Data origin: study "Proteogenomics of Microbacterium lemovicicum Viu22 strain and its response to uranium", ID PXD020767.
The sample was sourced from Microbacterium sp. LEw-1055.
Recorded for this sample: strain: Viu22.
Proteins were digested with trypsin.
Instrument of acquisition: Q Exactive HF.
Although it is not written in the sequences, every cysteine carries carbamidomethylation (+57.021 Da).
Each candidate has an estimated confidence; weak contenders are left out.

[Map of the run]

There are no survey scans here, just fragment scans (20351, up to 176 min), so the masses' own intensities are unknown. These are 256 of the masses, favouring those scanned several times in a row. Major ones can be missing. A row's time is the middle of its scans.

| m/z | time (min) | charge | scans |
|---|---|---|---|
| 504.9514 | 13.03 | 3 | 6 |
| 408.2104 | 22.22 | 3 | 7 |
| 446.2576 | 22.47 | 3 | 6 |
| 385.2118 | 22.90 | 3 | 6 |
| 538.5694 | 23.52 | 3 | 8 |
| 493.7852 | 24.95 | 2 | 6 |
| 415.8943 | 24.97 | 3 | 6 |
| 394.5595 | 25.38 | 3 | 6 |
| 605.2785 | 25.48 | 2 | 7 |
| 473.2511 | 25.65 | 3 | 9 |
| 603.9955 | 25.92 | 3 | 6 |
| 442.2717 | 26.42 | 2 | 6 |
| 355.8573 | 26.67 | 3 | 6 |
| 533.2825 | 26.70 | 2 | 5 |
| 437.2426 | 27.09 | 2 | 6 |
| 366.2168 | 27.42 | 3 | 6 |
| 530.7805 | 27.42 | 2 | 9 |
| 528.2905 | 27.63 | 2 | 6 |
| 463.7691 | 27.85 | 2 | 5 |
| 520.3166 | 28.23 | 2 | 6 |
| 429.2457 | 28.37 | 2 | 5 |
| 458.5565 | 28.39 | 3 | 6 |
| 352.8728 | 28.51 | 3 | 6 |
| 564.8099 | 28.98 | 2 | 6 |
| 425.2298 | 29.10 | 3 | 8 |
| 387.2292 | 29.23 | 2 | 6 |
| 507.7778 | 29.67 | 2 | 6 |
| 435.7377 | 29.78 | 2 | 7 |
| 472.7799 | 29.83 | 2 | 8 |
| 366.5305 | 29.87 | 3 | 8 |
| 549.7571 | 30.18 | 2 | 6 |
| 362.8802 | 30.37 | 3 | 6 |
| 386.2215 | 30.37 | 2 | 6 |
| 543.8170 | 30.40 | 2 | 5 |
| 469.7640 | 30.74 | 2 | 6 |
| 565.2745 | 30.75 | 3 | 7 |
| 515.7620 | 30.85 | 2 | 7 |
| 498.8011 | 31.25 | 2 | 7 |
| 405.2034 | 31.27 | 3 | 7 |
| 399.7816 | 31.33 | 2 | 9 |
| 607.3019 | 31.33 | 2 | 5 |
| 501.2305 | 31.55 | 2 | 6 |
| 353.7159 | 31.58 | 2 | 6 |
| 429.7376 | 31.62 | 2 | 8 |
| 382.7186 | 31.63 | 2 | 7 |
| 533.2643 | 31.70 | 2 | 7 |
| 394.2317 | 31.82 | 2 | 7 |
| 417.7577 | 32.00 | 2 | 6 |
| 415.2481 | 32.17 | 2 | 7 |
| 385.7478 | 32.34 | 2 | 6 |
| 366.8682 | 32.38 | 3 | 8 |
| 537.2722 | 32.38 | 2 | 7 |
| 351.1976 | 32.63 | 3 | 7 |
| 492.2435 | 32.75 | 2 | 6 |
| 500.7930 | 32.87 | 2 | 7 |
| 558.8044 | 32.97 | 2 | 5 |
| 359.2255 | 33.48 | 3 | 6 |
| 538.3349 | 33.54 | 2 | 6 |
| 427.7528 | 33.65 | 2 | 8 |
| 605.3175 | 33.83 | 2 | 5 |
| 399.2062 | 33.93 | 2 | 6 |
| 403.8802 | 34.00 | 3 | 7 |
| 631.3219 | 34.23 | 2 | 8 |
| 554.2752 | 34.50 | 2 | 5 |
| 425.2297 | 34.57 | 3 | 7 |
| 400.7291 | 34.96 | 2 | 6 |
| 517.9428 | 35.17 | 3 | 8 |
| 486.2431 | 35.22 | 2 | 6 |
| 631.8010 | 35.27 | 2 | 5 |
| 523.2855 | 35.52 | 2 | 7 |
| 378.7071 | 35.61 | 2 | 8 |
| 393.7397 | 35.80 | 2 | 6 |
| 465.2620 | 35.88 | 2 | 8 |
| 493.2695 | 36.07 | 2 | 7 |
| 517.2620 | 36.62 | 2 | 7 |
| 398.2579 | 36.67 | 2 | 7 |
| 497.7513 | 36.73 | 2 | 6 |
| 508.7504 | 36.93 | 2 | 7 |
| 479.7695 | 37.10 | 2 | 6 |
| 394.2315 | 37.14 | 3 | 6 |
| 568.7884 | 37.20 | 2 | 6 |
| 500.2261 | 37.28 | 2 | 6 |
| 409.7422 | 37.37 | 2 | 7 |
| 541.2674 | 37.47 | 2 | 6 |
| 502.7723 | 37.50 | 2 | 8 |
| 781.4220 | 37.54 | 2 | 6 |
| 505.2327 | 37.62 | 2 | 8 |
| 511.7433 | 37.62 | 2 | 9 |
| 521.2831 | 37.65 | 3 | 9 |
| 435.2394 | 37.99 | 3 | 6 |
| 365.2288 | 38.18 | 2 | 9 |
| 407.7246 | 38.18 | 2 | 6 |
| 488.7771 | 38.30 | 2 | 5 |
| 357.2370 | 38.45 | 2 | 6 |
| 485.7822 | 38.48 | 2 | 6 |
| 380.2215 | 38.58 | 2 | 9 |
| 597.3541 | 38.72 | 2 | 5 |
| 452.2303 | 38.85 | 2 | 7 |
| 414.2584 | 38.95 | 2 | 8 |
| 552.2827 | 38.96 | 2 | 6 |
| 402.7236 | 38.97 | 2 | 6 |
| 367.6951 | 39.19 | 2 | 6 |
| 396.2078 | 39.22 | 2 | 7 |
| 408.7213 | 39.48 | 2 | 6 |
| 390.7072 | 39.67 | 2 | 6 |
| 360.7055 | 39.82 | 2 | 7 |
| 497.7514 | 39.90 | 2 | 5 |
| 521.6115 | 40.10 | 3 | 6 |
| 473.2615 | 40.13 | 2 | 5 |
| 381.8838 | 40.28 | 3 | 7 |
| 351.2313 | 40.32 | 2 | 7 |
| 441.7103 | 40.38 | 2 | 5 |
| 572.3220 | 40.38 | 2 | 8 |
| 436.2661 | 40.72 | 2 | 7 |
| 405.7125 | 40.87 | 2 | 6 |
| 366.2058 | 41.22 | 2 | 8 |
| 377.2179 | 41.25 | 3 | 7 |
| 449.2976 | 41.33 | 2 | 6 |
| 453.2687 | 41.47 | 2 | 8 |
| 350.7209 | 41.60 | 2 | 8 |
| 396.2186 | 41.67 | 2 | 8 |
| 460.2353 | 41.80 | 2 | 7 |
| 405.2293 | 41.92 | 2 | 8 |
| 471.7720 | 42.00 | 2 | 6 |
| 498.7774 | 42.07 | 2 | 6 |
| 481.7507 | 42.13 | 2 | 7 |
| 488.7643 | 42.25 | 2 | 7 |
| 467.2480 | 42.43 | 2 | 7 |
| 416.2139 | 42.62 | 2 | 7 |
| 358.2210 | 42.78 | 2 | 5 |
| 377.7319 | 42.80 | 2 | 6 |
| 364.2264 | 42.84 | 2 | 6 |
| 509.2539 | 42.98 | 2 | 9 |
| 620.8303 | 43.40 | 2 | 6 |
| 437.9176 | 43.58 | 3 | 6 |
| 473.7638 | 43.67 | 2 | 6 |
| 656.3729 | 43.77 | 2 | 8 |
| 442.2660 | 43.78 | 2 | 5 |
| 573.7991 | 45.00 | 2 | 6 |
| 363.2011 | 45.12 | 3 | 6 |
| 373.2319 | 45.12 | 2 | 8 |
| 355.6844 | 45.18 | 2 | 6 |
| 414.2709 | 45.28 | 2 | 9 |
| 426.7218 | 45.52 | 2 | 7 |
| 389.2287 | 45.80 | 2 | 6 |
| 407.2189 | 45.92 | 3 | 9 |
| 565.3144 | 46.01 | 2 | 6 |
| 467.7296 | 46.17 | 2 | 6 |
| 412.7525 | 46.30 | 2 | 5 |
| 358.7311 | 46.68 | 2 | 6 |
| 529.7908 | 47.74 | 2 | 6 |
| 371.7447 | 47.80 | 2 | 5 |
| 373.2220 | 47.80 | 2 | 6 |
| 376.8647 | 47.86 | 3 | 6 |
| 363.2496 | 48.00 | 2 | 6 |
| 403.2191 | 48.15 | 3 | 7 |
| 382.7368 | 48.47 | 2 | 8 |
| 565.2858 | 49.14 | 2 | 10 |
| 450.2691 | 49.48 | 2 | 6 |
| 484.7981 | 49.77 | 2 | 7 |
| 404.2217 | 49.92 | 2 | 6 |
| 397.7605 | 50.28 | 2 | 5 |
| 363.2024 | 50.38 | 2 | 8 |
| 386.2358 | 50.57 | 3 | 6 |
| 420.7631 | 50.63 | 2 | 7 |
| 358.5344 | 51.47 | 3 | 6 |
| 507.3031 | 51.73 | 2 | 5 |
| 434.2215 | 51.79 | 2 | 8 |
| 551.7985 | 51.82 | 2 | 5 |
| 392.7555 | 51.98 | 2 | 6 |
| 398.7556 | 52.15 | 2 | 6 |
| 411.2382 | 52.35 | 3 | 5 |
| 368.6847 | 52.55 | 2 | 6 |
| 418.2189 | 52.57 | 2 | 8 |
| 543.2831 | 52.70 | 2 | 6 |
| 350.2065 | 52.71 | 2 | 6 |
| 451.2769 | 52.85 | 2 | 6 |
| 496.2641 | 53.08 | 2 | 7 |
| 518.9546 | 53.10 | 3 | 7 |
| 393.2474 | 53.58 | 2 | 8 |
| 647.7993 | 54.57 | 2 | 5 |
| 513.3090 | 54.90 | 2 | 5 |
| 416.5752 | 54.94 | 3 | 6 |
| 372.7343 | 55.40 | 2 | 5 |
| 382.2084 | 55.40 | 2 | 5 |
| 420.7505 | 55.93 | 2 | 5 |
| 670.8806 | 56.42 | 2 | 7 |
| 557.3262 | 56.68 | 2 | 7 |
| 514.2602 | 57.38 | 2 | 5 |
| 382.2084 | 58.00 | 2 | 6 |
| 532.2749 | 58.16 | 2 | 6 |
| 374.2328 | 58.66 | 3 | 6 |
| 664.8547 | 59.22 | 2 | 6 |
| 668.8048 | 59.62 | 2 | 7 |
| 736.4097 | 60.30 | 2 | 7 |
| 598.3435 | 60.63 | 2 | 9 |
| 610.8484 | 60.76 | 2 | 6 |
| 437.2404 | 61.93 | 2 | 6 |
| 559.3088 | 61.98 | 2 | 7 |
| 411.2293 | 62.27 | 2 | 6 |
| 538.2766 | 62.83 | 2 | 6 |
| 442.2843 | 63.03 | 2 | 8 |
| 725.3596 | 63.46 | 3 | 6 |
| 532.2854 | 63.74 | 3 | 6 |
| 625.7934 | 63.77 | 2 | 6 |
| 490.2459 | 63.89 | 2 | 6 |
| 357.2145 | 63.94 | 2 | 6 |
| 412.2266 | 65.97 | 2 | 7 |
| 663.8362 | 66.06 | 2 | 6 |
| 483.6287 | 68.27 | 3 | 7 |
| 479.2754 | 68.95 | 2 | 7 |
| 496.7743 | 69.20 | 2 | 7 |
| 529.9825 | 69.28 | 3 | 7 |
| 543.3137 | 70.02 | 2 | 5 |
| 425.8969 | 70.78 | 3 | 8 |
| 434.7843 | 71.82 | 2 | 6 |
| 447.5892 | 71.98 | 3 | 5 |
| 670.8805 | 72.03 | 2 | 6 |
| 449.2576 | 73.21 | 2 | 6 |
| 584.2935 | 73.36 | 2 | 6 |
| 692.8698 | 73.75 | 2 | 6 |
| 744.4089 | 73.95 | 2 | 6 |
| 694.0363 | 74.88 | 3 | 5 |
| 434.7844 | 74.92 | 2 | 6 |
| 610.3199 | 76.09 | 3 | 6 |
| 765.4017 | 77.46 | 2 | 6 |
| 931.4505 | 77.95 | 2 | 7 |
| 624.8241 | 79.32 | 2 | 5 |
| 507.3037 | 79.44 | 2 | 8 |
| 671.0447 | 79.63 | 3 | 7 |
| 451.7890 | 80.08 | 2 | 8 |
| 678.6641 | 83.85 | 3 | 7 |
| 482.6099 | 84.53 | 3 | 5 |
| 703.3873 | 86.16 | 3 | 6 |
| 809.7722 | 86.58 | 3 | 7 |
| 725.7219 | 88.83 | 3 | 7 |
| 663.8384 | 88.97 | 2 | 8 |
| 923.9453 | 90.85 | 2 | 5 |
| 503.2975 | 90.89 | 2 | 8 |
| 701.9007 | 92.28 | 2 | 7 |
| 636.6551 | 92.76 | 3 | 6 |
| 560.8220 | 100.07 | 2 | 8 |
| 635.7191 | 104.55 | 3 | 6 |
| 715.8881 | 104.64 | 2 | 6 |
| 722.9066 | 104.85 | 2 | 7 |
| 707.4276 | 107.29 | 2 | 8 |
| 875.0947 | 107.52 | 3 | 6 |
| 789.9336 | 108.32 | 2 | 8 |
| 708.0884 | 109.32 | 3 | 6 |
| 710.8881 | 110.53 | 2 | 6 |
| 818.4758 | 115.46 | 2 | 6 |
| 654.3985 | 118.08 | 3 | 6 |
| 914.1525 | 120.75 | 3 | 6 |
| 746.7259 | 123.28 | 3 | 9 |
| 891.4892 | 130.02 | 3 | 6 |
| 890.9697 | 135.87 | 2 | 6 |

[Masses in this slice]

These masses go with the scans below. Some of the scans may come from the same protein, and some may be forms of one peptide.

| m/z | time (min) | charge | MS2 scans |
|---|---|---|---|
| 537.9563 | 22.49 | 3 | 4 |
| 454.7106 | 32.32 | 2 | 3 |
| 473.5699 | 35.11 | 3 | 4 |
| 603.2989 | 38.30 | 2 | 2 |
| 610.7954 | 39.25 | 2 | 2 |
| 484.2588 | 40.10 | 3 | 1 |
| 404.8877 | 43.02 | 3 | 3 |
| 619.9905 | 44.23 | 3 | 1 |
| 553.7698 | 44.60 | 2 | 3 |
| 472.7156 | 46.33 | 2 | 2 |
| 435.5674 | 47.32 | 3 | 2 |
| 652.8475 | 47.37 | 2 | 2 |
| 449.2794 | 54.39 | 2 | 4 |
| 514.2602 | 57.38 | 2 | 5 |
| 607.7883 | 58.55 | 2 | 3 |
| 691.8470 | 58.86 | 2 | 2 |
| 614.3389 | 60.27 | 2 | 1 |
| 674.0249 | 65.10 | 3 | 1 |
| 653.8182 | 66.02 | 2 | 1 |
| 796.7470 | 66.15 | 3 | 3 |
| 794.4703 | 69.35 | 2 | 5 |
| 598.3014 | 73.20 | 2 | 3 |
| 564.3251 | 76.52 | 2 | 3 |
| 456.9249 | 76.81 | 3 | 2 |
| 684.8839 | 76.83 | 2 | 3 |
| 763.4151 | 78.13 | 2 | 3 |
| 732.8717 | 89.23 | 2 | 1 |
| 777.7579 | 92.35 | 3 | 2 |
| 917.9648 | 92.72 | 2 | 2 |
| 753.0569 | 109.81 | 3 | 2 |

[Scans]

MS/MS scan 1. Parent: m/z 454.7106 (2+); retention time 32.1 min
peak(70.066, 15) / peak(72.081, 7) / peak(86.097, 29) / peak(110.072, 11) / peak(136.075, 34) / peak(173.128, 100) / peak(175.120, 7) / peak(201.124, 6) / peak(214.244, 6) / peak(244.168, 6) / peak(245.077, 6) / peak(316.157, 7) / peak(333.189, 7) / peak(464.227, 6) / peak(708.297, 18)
ID: SLDEMASR, 99%
Assigned peaks:
175.120,y1
333.189,y3
464.227,y4
708.297,y6
201.124,b2
316.157,b3
173.128,a2
245.077,int(DE)
86.097,immonium L/I

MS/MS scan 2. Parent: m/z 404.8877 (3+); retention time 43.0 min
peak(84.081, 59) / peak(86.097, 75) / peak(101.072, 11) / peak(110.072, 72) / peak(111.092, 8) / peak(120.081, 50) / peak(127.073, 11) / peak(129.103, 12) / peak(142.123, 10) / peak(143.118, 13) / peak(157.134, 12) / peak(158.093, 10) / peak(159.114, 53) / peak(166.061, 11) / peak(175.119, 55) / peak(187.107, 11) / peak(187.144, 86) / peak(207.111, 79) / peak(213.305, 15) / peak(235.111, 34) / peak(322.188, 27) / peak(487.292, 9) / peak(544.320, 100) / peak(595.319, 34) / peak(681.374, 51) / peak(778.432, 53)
ID: VSFTPHGAQLR, 99%
Assigned peaks:
175.119,y1
544.320,y5
681.374,y6
778.432,y7
187.107,b2
158.093,y1-NH3
159.114,a2
86.097,immonium L/I
101.072,immonium Q
110.072,immonium H
120.081,immonium F

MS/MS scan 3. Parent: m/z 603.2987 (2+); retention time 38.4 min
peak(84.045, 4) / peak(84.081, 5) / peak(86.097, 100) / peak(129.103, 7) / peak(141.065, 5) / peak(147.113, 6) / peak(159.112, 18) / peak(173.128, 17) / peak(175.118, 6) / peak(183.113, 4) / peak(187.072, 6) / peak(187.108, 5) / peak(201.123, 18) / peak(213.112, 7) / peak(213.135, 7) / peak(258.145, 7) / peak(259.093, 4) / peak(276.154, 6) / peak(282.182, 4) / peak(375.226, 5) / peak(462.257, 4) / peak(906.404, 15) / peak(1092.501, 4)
ID: ISVGEEESVEK, 99%
Assigned peaks:
147.113,y1
276.154,y2
375.226,y3
462.257,y4
906.404,y8
1092.501,y10
201.123,b2
129.103,y1-H2O
258.145,y2-H2O
183.113,b2-H2O
282.182,b3-H2O
173.128,a2
159.112,int(SV-CO)
187.072,int(GE)
187.108,int(SV)
259.093,int(EE)
84.045,immonium E-H2O
84.081,immonium K-NH3
86.097,immonium L/I

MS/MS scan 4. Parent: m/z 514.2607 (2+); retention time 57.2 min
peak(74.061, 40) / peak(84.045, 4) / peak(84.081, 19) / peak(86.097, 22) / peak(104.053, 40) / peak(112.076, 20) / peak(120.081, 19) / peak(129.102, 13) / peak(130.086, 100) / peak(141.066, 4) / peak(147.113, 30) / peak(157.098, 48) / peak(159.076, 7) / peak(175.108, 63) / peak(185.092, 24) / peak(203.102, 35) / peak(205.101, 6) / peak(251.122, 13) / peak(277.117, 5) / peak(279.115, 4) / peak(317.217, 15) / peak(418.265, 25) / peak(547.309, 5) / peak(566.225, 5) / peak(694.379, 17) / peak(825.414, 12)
ID: TTMFETGIK, 99%
Assigned peaks:
147.113,y1
317.217,y3
418.265,y4
547.309,y5
694.379,y6
825.414,y7
203.102,b2
129.102,y1-H2O
130.086,y1-NH3
185.092,b2-H2O
74.061,a1
175.108,a2
141.066,int(TG-H2O)
159.076,int(TG)
251.122,int(MF-CO)
277.117,int(FE)
279.115,int(MF)
84.045,immonium E-H2O
84.081,immonium K-NH3
86.097,immonium L/I
104.053,immonium M
120.081,immonium F

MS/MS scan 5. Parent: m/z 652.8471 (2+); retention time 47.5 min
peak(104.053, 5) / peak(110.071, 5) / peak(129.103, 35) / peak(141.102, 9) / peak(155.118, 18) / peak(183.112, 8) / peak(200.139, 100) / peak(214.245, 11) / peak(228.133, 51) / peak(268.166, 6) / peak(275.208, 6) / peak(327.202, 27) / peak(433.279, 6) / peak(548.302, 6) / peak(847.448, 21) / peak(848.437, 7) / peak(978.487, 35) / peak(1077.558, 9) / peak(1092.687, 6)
ID: NLVMAEVDSAKK, 99%
Assigned peaks:
275.208,y2
433.279,y4
548.302,y5
847.448,y8
978.487,y9
1077.558,y10
228.133,b2
327.202,b3
129.103,y1-H2O
200.139,a2
104.053,immonium M

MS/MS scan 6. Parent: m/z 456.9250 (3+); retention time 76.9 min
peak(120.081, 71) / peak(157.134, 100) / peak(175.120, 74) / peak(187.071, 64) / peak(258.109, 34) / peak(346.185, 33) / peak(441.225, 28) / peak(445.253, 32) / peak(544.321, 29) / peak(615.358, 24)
ID: ALDAAIQAAVVGNR, 90%
Assigned peaks:
175.120,y1
346.185,y3
445.253,y4
544.321,y5
615.358,y6
157.134,a2
187.071,int(DA)
258.109,int(DAA)

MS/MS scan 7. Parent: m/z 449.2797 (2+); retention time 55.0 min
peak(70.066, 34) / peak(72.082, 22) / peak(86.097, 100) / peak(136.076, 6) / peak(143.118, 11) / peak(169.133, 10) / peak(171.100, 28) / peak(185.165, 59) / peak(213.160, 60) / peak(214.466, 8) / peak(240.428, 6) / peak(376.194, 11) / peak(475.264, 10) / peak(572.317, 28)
ID: IVLPVGSGR, 99%
Assigned peaks:
376.194,y4
475.264,y5
572.317,y6
213.160,b2
185.165,a2
70.066,immonium P
72.082,immonium V
86.097,immonium L/I

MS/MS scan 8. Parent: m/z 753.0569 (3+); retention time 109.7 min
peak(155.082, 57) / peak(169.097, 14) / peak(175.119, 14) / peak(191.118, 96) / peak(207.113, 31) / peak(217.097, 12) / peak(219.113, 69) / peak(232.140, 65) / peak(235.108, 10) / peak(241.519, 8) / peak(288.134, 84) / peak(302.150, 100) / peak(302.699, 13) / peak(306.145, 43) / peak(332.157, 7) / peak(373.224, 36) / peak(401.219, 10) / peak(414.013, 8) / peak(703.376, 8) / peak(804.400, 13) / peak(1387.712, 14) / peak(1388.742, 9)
ID: AFSFPGFVPAYIRPQFAEGR, 90%
Assigned peaks:
175.119,y1
232.140,y2
804.400,y7
219.113,b2
306.145,b3
1387.712,y12-NH3
288.134,b3-H2O
191.118,a2
155.082,int(PG)
169.097,int(PA)
207.113,int(FS-CO)
217.097,int(FS-H2O)
235.108,int(FS)
302.150,int(FPG)
401.219,int(PGFV)

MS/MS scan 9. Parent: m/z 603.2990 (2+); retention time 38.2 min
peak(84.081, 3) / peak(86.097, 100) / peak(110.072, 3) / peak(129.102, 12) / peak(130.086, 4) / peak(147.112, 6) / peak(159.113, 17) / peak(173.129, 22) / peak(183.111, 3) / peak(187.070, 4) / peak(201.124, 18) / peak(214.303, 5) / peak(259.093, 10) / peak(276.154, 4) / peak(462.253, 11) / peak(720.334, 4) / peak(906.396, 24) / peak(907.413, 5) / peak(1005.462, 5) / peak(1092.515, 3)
Same precursor as scan 3 and at about the same time. Shared peaks include scan 3's b2, y1, y2, y4, y8 and y10.
ID: ISVGEEESVEK, 99%
Assigned peaks:
147.112,y1
276.154,y2
462.253,y4
720.334,y6
906.396,y8
1005.462,y9
1092.515,y10
201.124,b2
129.102,y1-H2O
130.086,y1-NH3
183.111,b2-H2O
173.129,a2
187.070,int(GE)
259.093,int(EE)
84.081,immonium K-NH3
86.097,immonium L/I

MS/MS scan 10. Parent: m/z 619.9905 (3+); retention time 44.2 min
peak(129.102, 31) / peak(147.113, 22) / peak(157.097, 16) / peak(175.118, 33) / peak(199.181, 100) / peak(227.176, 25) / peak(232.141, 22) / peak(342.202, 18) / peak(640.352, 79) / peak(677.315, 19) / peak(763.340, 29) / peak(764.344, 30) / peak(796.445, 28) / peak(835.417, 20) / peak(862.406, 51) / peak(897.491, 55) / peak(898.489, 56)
ID: SRPYGDSVVTGVGTIHGR, 90%
Assigned peaks:
175.118,y1
232.141,y2
640.352,y6
796.445,y8
897.491,y9
763.340,b7
862.406,b8
129.102,int(GV-CO)
157.097,int(GV)
898.489,y9 isotope

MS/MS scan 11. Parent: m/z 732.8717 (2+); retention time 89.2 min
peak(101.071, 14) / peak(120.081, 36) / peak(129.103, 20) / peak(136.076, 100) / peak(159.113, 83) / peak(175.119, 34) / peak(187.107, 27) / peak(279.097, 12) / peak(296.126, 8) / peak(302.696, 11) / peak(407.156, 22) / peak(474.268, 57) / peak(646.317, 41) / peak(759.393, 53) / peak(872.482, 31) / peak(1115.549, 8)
ID: SVYDQLLGDGIER, 99%
Assigned peaks:
175.119,y1
474.268,y4
646.317,y6
759.393,y7
872.482,y8
1115.549,y10
187.107,b2
159.113,a2
279.097,int(YD)
407.156,int(YDQ)
101.071,immonium Q
136.076,immonium Y

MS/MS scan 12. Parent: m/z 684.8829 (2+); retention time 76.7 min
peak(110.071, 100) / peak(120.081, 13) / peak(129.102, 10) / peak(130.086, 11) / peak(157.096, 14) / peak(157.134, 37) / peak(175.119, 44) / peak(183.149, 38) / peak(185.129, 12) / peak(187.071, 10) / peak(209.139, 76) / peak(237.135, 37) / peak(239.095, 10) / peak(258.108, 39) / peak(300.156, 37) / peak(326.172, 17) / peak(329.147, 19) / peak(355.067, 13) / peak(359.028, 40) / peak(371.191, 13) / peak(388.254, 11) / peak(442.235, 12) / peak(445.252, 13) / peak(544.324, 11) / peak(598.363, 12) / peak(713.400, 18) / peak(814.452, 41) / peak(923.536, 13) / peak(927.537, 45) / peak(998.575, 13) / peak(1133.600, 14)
Same neutral mass as scan 6, in a different charge state and at about the same time. Shared peaks include scan 6's y1, y4 and y5.
ID: ALDAAIQAAVVGNR, 99%
Assigned peaks:
175.119,y1
445.252,y4
544.324,y5
814.452,y8
927.537,y9
998.575,y10
185.129,b2
300.156,b3
371.191,b4
442.235,b5
157.134,a2
258.108,int(DAA)

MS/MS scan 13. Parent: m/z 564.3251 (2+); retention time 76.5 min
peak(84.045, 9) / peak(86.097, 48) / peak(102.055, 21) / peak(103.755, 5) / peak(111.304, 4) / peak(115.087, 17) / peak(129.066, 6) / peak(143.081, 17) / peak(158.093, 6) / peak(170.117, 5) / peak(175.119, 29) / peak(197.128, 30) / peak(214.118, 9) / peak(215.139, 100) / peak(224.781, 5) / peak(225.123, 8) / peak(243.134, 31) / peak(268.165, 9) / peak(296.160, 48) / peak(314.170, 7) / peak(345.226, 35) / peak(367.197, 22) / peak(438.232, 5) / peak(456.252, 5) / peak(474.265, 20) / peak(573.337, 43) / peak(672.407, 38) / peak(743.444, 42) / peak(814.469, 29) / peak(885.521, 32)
ID: ELAAAVVEGLR, 99%
Assigned peaks:
175.119,y1
345.226,y3
474.265,y4
573.337,y5
672.407,y6
743.444,y7
814.469,y8
885.521,y9
243.134,b2
314.170,b3
456.252,b5
158.093,y1-NH3
225.123,b2-H2O
296.160,b3-H2O
367.197,b4-H2O
438.232,b5-H2O
102.055,a1
215.139,a2
115.087,int(AA-CO)
143.081,int(AA)
214.118,int(AAA)
84.045,immonium E-H2O
86.097,immonium L/I

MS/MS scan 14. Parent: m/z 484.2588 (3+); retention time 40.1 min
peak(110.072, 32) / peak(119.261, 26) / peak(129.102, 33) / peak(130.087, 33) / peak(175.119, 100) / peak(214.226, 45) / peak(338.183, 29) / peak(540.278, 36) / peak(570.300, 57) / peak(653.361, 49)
ID: VRGEQVEITTYR, 90%
Assigned peaks:
175.119,y1
338.183,y2
540.278,y4
653.361,y5
570.300,b5

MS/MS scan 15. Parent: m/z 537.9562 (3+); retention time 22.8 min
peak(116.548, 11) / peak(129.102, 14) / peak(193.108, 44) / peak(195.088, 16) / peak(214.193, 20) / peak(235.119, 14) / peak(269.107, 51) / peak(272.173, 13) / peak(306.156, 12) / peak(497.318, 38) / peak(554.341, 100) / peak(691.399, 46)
ID: APHMTGGGIVHGPKPR, 90%
Assigned peaks:
272.173,y2
497.318,y4
554.341,y5
691.399,y6
306.156,b3
195.088,int(HG)
235.119,int(PH)
269.107,int(HM)

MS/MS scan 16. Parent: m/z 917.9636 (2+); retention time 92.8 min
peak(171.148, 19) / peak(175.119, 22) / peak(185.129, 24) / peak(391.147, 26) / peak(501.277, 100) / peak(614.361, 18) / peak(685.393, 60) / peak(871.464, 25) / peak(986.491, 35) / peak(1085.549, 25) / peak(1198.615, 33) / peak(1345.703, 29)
ID: STSDVFLVDADALPQTR, 99%
Assigned peaks:
175.119,y1
501.277,y4
614.361,y5
685.393,y6
871.464,y8
986.491,y9
1085.549,y10
1345.703,y12
391.147,b4
185.129,int(AL)

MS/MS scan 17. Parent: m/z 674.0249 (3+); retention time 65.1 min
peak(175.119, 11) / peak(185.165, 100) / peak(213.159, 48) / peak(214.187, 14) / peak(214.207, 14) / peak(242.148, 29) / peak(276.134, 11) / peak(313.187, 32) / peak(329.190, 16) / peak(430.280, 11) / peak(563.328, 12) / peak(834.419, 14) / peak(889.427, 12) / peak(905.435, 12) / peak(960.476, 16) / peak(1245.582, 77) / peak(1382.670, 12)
ID: VLAAVAIHPNEAPEYAAAGR, 90%
Assigned peaks:
175.119,y1
834.419,y8
905.435,y9
1245.582,y12
1382.670,y13
213.159,b2
185.165,a2
242.148,int(AAV)
313.187,int(AAVA)

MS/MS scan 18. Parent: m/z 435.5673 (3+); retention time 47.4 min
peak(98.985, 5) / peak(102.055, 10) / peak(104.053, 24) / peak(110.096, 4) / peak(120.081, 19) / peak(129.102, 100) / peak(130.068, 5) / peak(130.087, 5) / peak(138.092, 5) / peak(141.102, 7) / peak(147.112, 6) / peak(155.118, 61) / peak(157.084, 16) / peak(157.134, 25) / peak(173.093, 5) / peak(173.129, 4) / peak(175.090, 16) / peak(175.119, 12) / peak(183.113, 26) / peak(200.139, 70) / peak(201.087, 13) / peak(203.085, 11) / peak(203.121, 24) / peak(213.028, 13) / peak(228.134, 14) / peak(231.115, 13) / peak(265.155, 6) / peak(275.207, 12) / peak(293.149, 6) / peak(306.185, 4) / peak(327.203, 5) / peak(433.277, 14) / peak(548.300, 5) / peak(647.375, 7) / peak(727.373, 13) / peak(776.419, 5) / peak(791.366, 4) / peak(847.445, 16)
The same neutral mass as scan 5, at another charge and at about the same time. Shared peaks include that scan's b2, b3, y2, y4, y5 and y8.
ID: NLVMAEVDSAKK, 99%
Assigned peaks:
147.112,y1
275.207,y2
433.277,y4
548.300,y5
647.375,y6
776.419,y7
847.445,y8
228.134,b2
327.203,b3
129.102,y1-H2O
130.087,y1-NH3
200.139,a2
102.055,immonium E
104.053,immonium M

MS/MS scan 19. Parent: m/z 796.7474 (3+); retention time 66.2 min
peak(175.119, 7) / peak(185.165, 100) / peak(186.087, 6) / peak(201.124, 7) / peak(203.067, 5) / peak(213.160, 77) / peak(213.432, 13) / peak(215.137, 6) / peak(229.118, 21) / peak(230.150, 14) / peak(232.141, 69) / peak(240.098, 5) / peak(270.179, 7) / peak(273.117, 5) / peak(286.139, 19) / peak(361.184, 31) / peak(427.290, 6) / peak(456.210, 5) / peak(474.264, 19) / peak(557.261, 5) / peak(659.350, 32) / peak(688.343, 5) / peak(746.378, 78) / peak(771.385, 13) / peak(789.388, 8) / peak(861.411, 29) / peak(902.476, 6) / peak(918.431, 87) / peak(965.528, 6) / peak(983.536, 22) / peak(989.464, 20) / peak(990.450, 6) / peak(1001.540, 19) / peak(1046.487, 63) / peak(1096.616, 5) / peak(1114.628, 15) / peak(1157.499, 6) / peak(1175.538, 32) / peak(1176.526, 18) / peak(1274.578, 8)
ID: VIITKDETTIVEGAGDSGQIEGR, 99%
Assigned peaks:
175.119,y1
232.141,y2
361.184,y3
474.264,y4
659.350,y6
746.378,y7
861.411,y8
918.431,y9
989.464,y10
1046.487,y11
1175.538,y12
1274.578,y13
213.160,b2
427.290,b4
1001.540,b9
1114.628,b10
1157.499,y12-H2O
983.536,b9-H2O
1096.616,b10-H2O
185.165,a2
186.087,int(GQ)
201.124,int(VE-CO)
203.067,int(DS)
215.137,int(IT)
229.118,int(VE)
230.150,int(TK)
273.117,int(SGQ)
286.139,int(VEG)

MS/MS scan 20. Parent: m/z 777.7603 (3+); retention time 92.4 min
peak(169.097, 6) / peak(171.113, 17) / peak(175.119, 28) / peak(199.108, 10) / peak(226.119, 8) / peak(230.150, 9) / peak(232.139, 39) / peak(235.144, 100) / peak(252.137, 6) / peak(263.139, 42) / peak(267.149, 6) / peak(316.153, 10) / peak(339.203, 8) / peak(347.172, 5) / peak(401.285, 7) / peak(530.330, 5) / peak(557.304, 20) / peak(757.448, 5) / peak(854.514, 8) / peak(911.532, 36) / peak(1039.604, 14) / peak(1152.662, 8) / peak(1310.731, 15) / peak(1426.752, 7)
ID: YVVTDVTKDGTLQGPNLELLR, 99%
Assigned peaks:
175.119,y1
401.285,y3
530.330,y4
757.448,y6
854.514,y7
911.532,y8
1039.604,y9
1152.662,y10
1310.731,y12
263.139,b2
235.144,a2
230.150,int(TK)
316.153,int(VTD)

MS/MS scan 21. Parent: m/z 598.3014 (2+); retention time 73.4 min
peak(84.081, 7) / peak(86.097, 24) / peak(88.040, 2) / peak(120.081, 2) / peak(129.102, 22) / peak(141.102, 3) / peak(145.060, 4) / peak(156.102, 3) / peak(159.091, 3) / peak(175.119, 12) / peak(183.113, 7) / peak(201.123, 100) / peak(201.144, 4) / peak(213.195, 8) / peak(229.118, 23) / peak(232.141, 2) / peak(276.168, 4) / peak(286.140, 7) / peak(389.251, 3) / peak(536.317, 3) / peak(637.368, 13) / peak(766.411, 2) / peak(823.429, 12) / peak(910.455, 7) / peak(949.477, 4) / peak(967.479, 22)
ID: DLGSGETFLTR, 99%
Assigned peaks:
175.119,y1
276.168,y2
389.251,y3
536.317,y4
637.368,y5
766.411,y6
823.429,y7
910.455,y8
967.479,y9
229.118,b2
286.140,b3
949.477,y9-H2O
88.040,a1
201.123,a2
145.060,int(GS)
86.097,immonium L/I
120.081,immonium F

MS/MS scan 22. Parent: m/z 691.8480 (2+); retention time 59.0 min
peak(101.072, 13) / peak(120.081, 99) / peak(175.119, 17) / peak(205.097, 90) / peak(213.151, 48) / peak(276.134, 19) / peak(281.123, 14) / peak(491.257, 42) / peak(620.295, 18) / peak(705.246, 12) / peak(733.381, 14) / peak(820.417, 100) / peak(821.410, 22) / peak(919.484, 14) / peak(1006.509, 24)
ID: FGATSVSLEASTGR, 99%
Assigned peaks:
175.119,y1
491.257,y5
620.295,y6
733.381,y7
820.417,y8
919.484,y9
1006.509,y10
205.097,b2
276.134,b3
120.081,immonium F

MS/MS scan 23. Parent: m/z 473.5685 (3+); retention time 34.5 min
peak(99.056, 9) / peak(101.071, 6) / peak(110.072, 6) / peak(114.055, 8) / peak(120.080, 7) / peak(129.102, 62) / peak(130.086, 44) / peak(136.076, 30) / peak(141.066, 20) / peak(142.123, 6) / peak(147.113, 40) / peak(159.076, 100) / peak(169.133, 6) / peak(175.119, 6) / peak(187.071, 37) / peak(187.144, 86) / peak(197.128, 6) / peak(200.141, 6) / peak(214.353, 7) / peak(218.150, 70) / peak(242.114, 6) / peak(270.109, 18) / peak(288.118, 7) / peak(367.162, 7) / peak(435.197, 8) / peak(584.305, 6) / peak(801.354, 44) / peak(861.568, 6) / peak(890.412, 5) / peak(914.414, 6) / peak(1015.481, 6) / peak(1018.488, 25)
ID: DATIYDRPGPDAK, 99%
Assigned peaks:
147.113,y1
218.150,y2
584.305,y6
1018.488,y9
187.071,b2
288.118,b3
129.102,y1-H2O
130.086,y1-NH3
200.141,y2-H2O
270.109,b3-H2O
159.076,a2
367.162,int(PGPD)
435.197,int(YDR)
136.076,immonium Y

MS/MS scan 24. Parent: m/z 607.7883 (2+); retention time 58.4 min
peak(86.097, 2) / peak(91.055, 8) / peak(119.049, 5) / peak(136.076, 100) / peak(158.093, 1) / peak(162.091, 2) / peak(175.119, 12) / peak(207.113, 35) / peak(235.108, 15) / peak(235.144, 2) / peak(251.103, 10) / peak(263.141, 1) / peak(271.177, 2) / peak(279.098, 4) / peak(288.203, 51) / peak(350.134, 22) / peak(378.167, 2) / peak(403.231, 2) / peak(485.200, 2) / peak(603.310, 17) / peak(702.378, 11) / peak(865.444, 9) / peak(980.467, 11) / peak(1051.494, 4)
ID: YADYVAEDIR, 99%
Assigned peaks:
175.119,y1
288.203,y2
403.231,y3
603.310,y5
702.378,y6
865.444,y7
980.467,y8
235.108,b2
350.134,b3
158.093,y1-NH3
271.177,y2-NH3
207.113,a2
235.144,int(YV-CO)
251.103,int(DY-CO)
263.141,int(YV)
279.098,int(DY)
378.167,int(DYV)
86.097,immonium L/I
136.076,immonium Y

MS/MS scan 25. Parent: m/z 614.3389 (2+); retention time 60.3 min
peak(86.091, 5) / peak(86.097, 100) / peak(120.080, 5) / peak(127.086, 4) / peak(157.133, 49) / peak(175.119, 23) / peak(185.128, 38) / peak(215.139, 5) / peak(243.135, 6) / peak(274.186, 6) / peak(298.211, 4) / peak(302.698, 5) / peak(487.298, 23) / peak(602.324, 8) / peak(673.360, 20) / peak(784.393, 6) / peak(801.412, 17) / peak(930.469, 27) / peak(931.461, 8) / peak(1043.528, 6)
ID: ALIEQADAAGLR, 99%
Assigned peaks:
175.119,y1
487.298,y5
602.324,y6
673.360,y7
801.412,y8
930.469,y9
185.128,b2
298.211,b3
784.393,y8-NH3
157.133,a2
215.139,int(IE-CO)
243.135,int(IE)
86.097,immonium L/I

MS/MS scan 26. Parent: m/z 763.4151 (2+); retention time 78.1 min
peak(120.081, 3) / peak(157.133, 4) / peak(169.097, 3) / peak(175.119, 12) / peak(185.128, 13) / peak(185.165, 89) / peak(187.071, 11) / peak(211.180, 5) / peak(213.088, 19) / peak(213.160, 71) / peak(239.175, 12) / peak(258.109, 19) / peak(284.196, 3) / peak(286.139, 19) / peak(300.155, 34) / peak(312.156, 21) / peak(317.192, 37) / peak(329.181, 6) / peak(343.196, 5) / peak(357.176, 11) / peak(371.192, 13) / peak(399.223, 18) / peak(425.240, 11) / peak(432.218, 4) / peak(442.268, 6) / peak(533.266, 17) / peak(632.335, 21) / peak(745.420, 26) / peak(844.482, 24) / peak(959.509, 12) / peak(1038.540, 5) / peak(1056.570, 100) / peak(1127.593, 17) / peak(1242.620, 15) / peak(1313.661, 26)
ID: VLADAPDVIVTDAAR, 99%
Assigned peaks:
175.119,y1
317.192,y3
432.218,y4
533.266,y5
632.335,y6
745.420,y7
844.482,y8
959.509,y9
1056.570,y10
1127.593,y11
1242.620,y12
1313.661,y13
213.160,b2
284.196,b3
399.223,b4
1038.540,y10-H2O
185.165,a2
157.133,int(LA-CO)
169.097,int(AP)
185.128,int(LA)
187.071,int(AD)
213.088,int(PD)
258.109,int(ADA)
300.155,int(LAD)
312.156,int(PDV)
371.192,int(LADA)
425.240,int(PDVI)

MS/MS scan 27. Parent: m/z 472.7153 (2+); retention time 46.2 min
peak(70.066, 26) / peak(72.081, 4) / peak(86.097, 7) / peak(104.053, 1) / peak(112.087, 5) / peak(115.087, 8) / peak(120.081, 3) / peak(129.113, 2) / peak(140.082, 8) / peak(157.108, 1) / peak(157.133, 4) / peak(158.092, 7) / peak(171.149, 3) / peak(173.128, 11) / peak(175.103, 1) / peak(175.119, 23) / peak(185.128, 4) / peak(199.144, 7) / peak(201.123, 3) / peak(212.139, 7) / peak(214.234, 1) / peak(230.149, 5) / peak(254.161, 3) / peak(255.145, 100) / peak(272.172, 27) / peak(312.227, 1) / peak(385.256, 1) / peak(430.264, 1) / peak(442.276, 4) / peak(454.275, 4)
ID: unassigned

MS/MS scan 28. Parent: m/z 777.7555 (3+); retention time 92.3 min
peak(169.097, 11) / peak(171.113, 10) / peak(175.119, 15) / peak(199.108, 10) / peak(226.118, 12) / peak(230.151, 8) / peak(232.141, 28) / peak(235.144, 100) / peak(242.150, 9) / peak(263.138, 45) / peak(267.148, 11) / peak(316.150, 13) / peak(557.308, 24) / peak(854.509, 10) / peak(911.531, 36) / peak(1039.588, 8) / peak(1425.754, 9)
The same precursor as scan 20 and at about the same time. Shared peaks include scan 20's b2, y1, y7, y8 and y9.
ID: YVVTDVTKDGTLQGPNLELLR, 90%
Assigned peaks:
175.119,y1
854.509,y7
911.531,y8
1039.588,y9
263.138,b2
235.144,a2
230.151,int(TK)
242.150,int(LQ)
316.150,int(VTD)

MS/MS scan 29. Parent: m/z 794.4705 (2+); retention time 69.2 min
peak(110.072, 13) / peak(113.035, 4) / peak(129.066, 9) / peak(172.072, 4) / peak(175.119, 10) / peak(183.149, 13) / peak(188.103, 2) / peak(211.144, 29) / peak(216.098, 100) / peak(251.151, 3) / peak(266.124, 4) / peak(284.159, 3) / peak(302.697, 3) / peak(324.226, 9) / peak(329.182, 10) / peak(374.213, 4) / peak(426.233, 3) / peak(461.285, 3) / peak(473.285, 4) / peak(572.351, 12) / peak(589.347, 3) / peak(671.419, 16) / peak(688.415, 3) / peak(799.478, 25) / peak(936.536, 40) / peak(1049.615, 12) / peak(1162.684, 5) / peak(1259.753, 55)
ID: TNIPLIHQVVVAQR, 99%
Assigned peaks:
175.119,y1
374.213,y3
473.285,y4
572.351,y5
671.419,y6
799.478,y7
936.536,y8
1049.615,y9
1259.753,y11
216.098,b2
329.182,b3
426.233,b4
188.103,a2
183.149,int(IP-CO)
211.144,int(IP)
251.151,int(IH)
266.124,int(HQ)
324.226,int(IPL)
461.285,int(PLIH)
589.347,int(PLIHQ)
688.415,int(PLIHQV)
110.072,immonium H

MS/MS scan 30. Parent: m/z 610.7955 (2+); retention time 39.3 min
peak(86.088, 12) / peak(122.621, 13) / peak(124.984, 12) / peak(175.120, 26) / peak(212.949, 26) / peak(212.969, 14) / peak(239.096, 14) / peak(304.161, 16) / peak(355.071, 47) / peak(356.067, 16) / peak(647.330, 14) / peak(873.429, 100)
ID: VTM(+15.99)PELTEER, 90%
Assigned peaks:
175.120,y1
304.161,y2
647.330,y5
873.429,y7

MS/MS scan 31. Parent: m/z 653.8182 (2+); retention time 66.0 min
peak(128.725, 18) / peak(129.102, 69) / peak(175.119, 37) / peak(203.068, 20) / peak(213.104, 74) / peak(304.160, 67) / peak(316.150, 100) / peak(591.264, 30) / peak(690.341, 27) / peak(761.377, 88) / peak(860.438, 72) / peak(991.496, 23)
ID: SDLMVAVSAEER, 99%
Assigned peaks:
175.119,y1
304.160,y2
591.264,y5
690.341,y6
761.377,y7
860.438,y8
991.496,y9
203.068,b2
316.150,b3

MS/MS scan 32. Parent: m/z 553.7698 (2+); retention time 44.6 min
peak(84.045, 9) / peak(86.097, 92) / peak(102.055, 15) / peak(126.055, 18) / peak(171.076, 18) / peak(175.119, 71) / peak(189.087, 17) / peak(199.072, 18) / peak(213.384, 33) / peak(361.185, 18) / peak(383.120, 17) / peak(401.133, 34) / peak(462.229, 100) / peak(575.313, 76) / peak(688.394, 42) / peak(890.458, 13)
ID: ESSDLLTADR, 99%
Assigned peaks:
175.119,y1
361.185,y3
462.229,y4
575.313,y5
688.394,y6
890.458,y8
199.072,b2-H2O
401.133,b4-H2O
102.055,a1
189.087,a2
84.045,immonium E-H2O
86.097,immonium L/I

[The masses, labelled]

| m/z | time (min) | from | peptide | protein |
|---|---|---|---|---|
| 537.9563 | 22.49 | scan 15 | APHMTGGGIVHGPKPR | rplD |
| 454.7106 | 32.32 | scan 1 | SLDEMASR | - |
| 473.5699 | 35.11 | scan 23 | DATIYDRPGPDAK | - |
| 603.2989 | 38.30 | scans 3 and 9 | ISVGEEESVEK | - |
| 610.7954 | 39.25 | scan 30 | VTM(+15.99)PELTEER | - |
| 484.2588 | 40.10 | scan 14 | VRGEQVEITTYR | - |
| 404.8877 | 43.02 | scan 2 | VSFTPHGAQLR | - |
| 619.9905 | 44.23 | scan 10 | SRPYGDSVVTGVGTIHGR | - |
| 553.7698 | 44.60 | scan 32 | ESSDLLTADR | MinD/ParA family protein (A0A2T7WYK9) |
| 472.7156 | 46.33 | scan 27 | not assigned | - |
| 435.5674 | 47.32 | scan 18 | NLVMAEVDSAKK | - |
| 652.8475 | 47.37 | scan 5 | NLVMAEVDSAKK | - |
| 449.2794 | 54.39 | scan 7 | IVLPVGSGR | - |
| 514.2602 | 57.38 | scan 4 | TTMFETGIK | - |
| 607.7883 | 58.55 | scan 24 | YADYVAEDIR | - |
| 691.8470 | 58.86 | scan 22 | FGATSVSLEASTGR | - |
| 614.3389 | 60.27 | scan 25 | ALIEQADAAGLR | - |
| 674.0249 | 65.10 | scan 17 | VLAAVAIHPNEAPEYAAAGR | - |
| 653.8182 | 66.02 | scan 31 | SDLMVAVSAEER | - |
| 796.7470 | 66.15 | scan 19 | VIITKDETTIVEGAGDSGQIEGR | - |
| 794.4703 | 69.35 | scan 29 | TNIPLIHQVVVAQR | rplD |
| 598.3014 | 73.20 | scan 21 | DLGSGETFLTR | rpmE2 |
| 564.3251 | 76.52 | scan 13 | ELAAAVVEGLR | MinD/ParA family protein (A0A2T7WYK9) |
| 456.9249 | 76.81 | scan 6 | ALDAAIQAAVVGNR | - |
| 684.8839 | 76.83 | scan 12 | ALDAAIQAAVVGNR | - |
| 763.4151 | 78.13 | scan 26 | VLADAPDVIVTDAAR | - |
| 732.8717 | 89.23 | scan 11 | SVYDQLLGDGIER | - |
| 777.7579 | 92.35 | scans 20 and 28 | YVVTDVTKDGTLQGPNLELLR | - |
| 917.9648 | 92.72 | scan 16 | STSDVFLVDADALPQTR | - |
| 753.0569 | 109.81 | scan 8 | AFSFPGFVPAYIRPQFAEGR | - |

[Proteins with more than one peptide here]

- Scans 13 and 32: 2 peptides of MinD/ParA family protein (DC432_02575, A0A2T7WYK9, Microbacterium testaceum). These scans cover residues 26-35 and 323-333 of its 339 residues.
- Scans 15 and 29: 2 peptides of Large ribosomal subunit protein uL4 (rplD, A0A147F4Z1, Microbacterium testaceum). These scans cover residues 32-45 and 84-99 of its 220 residues.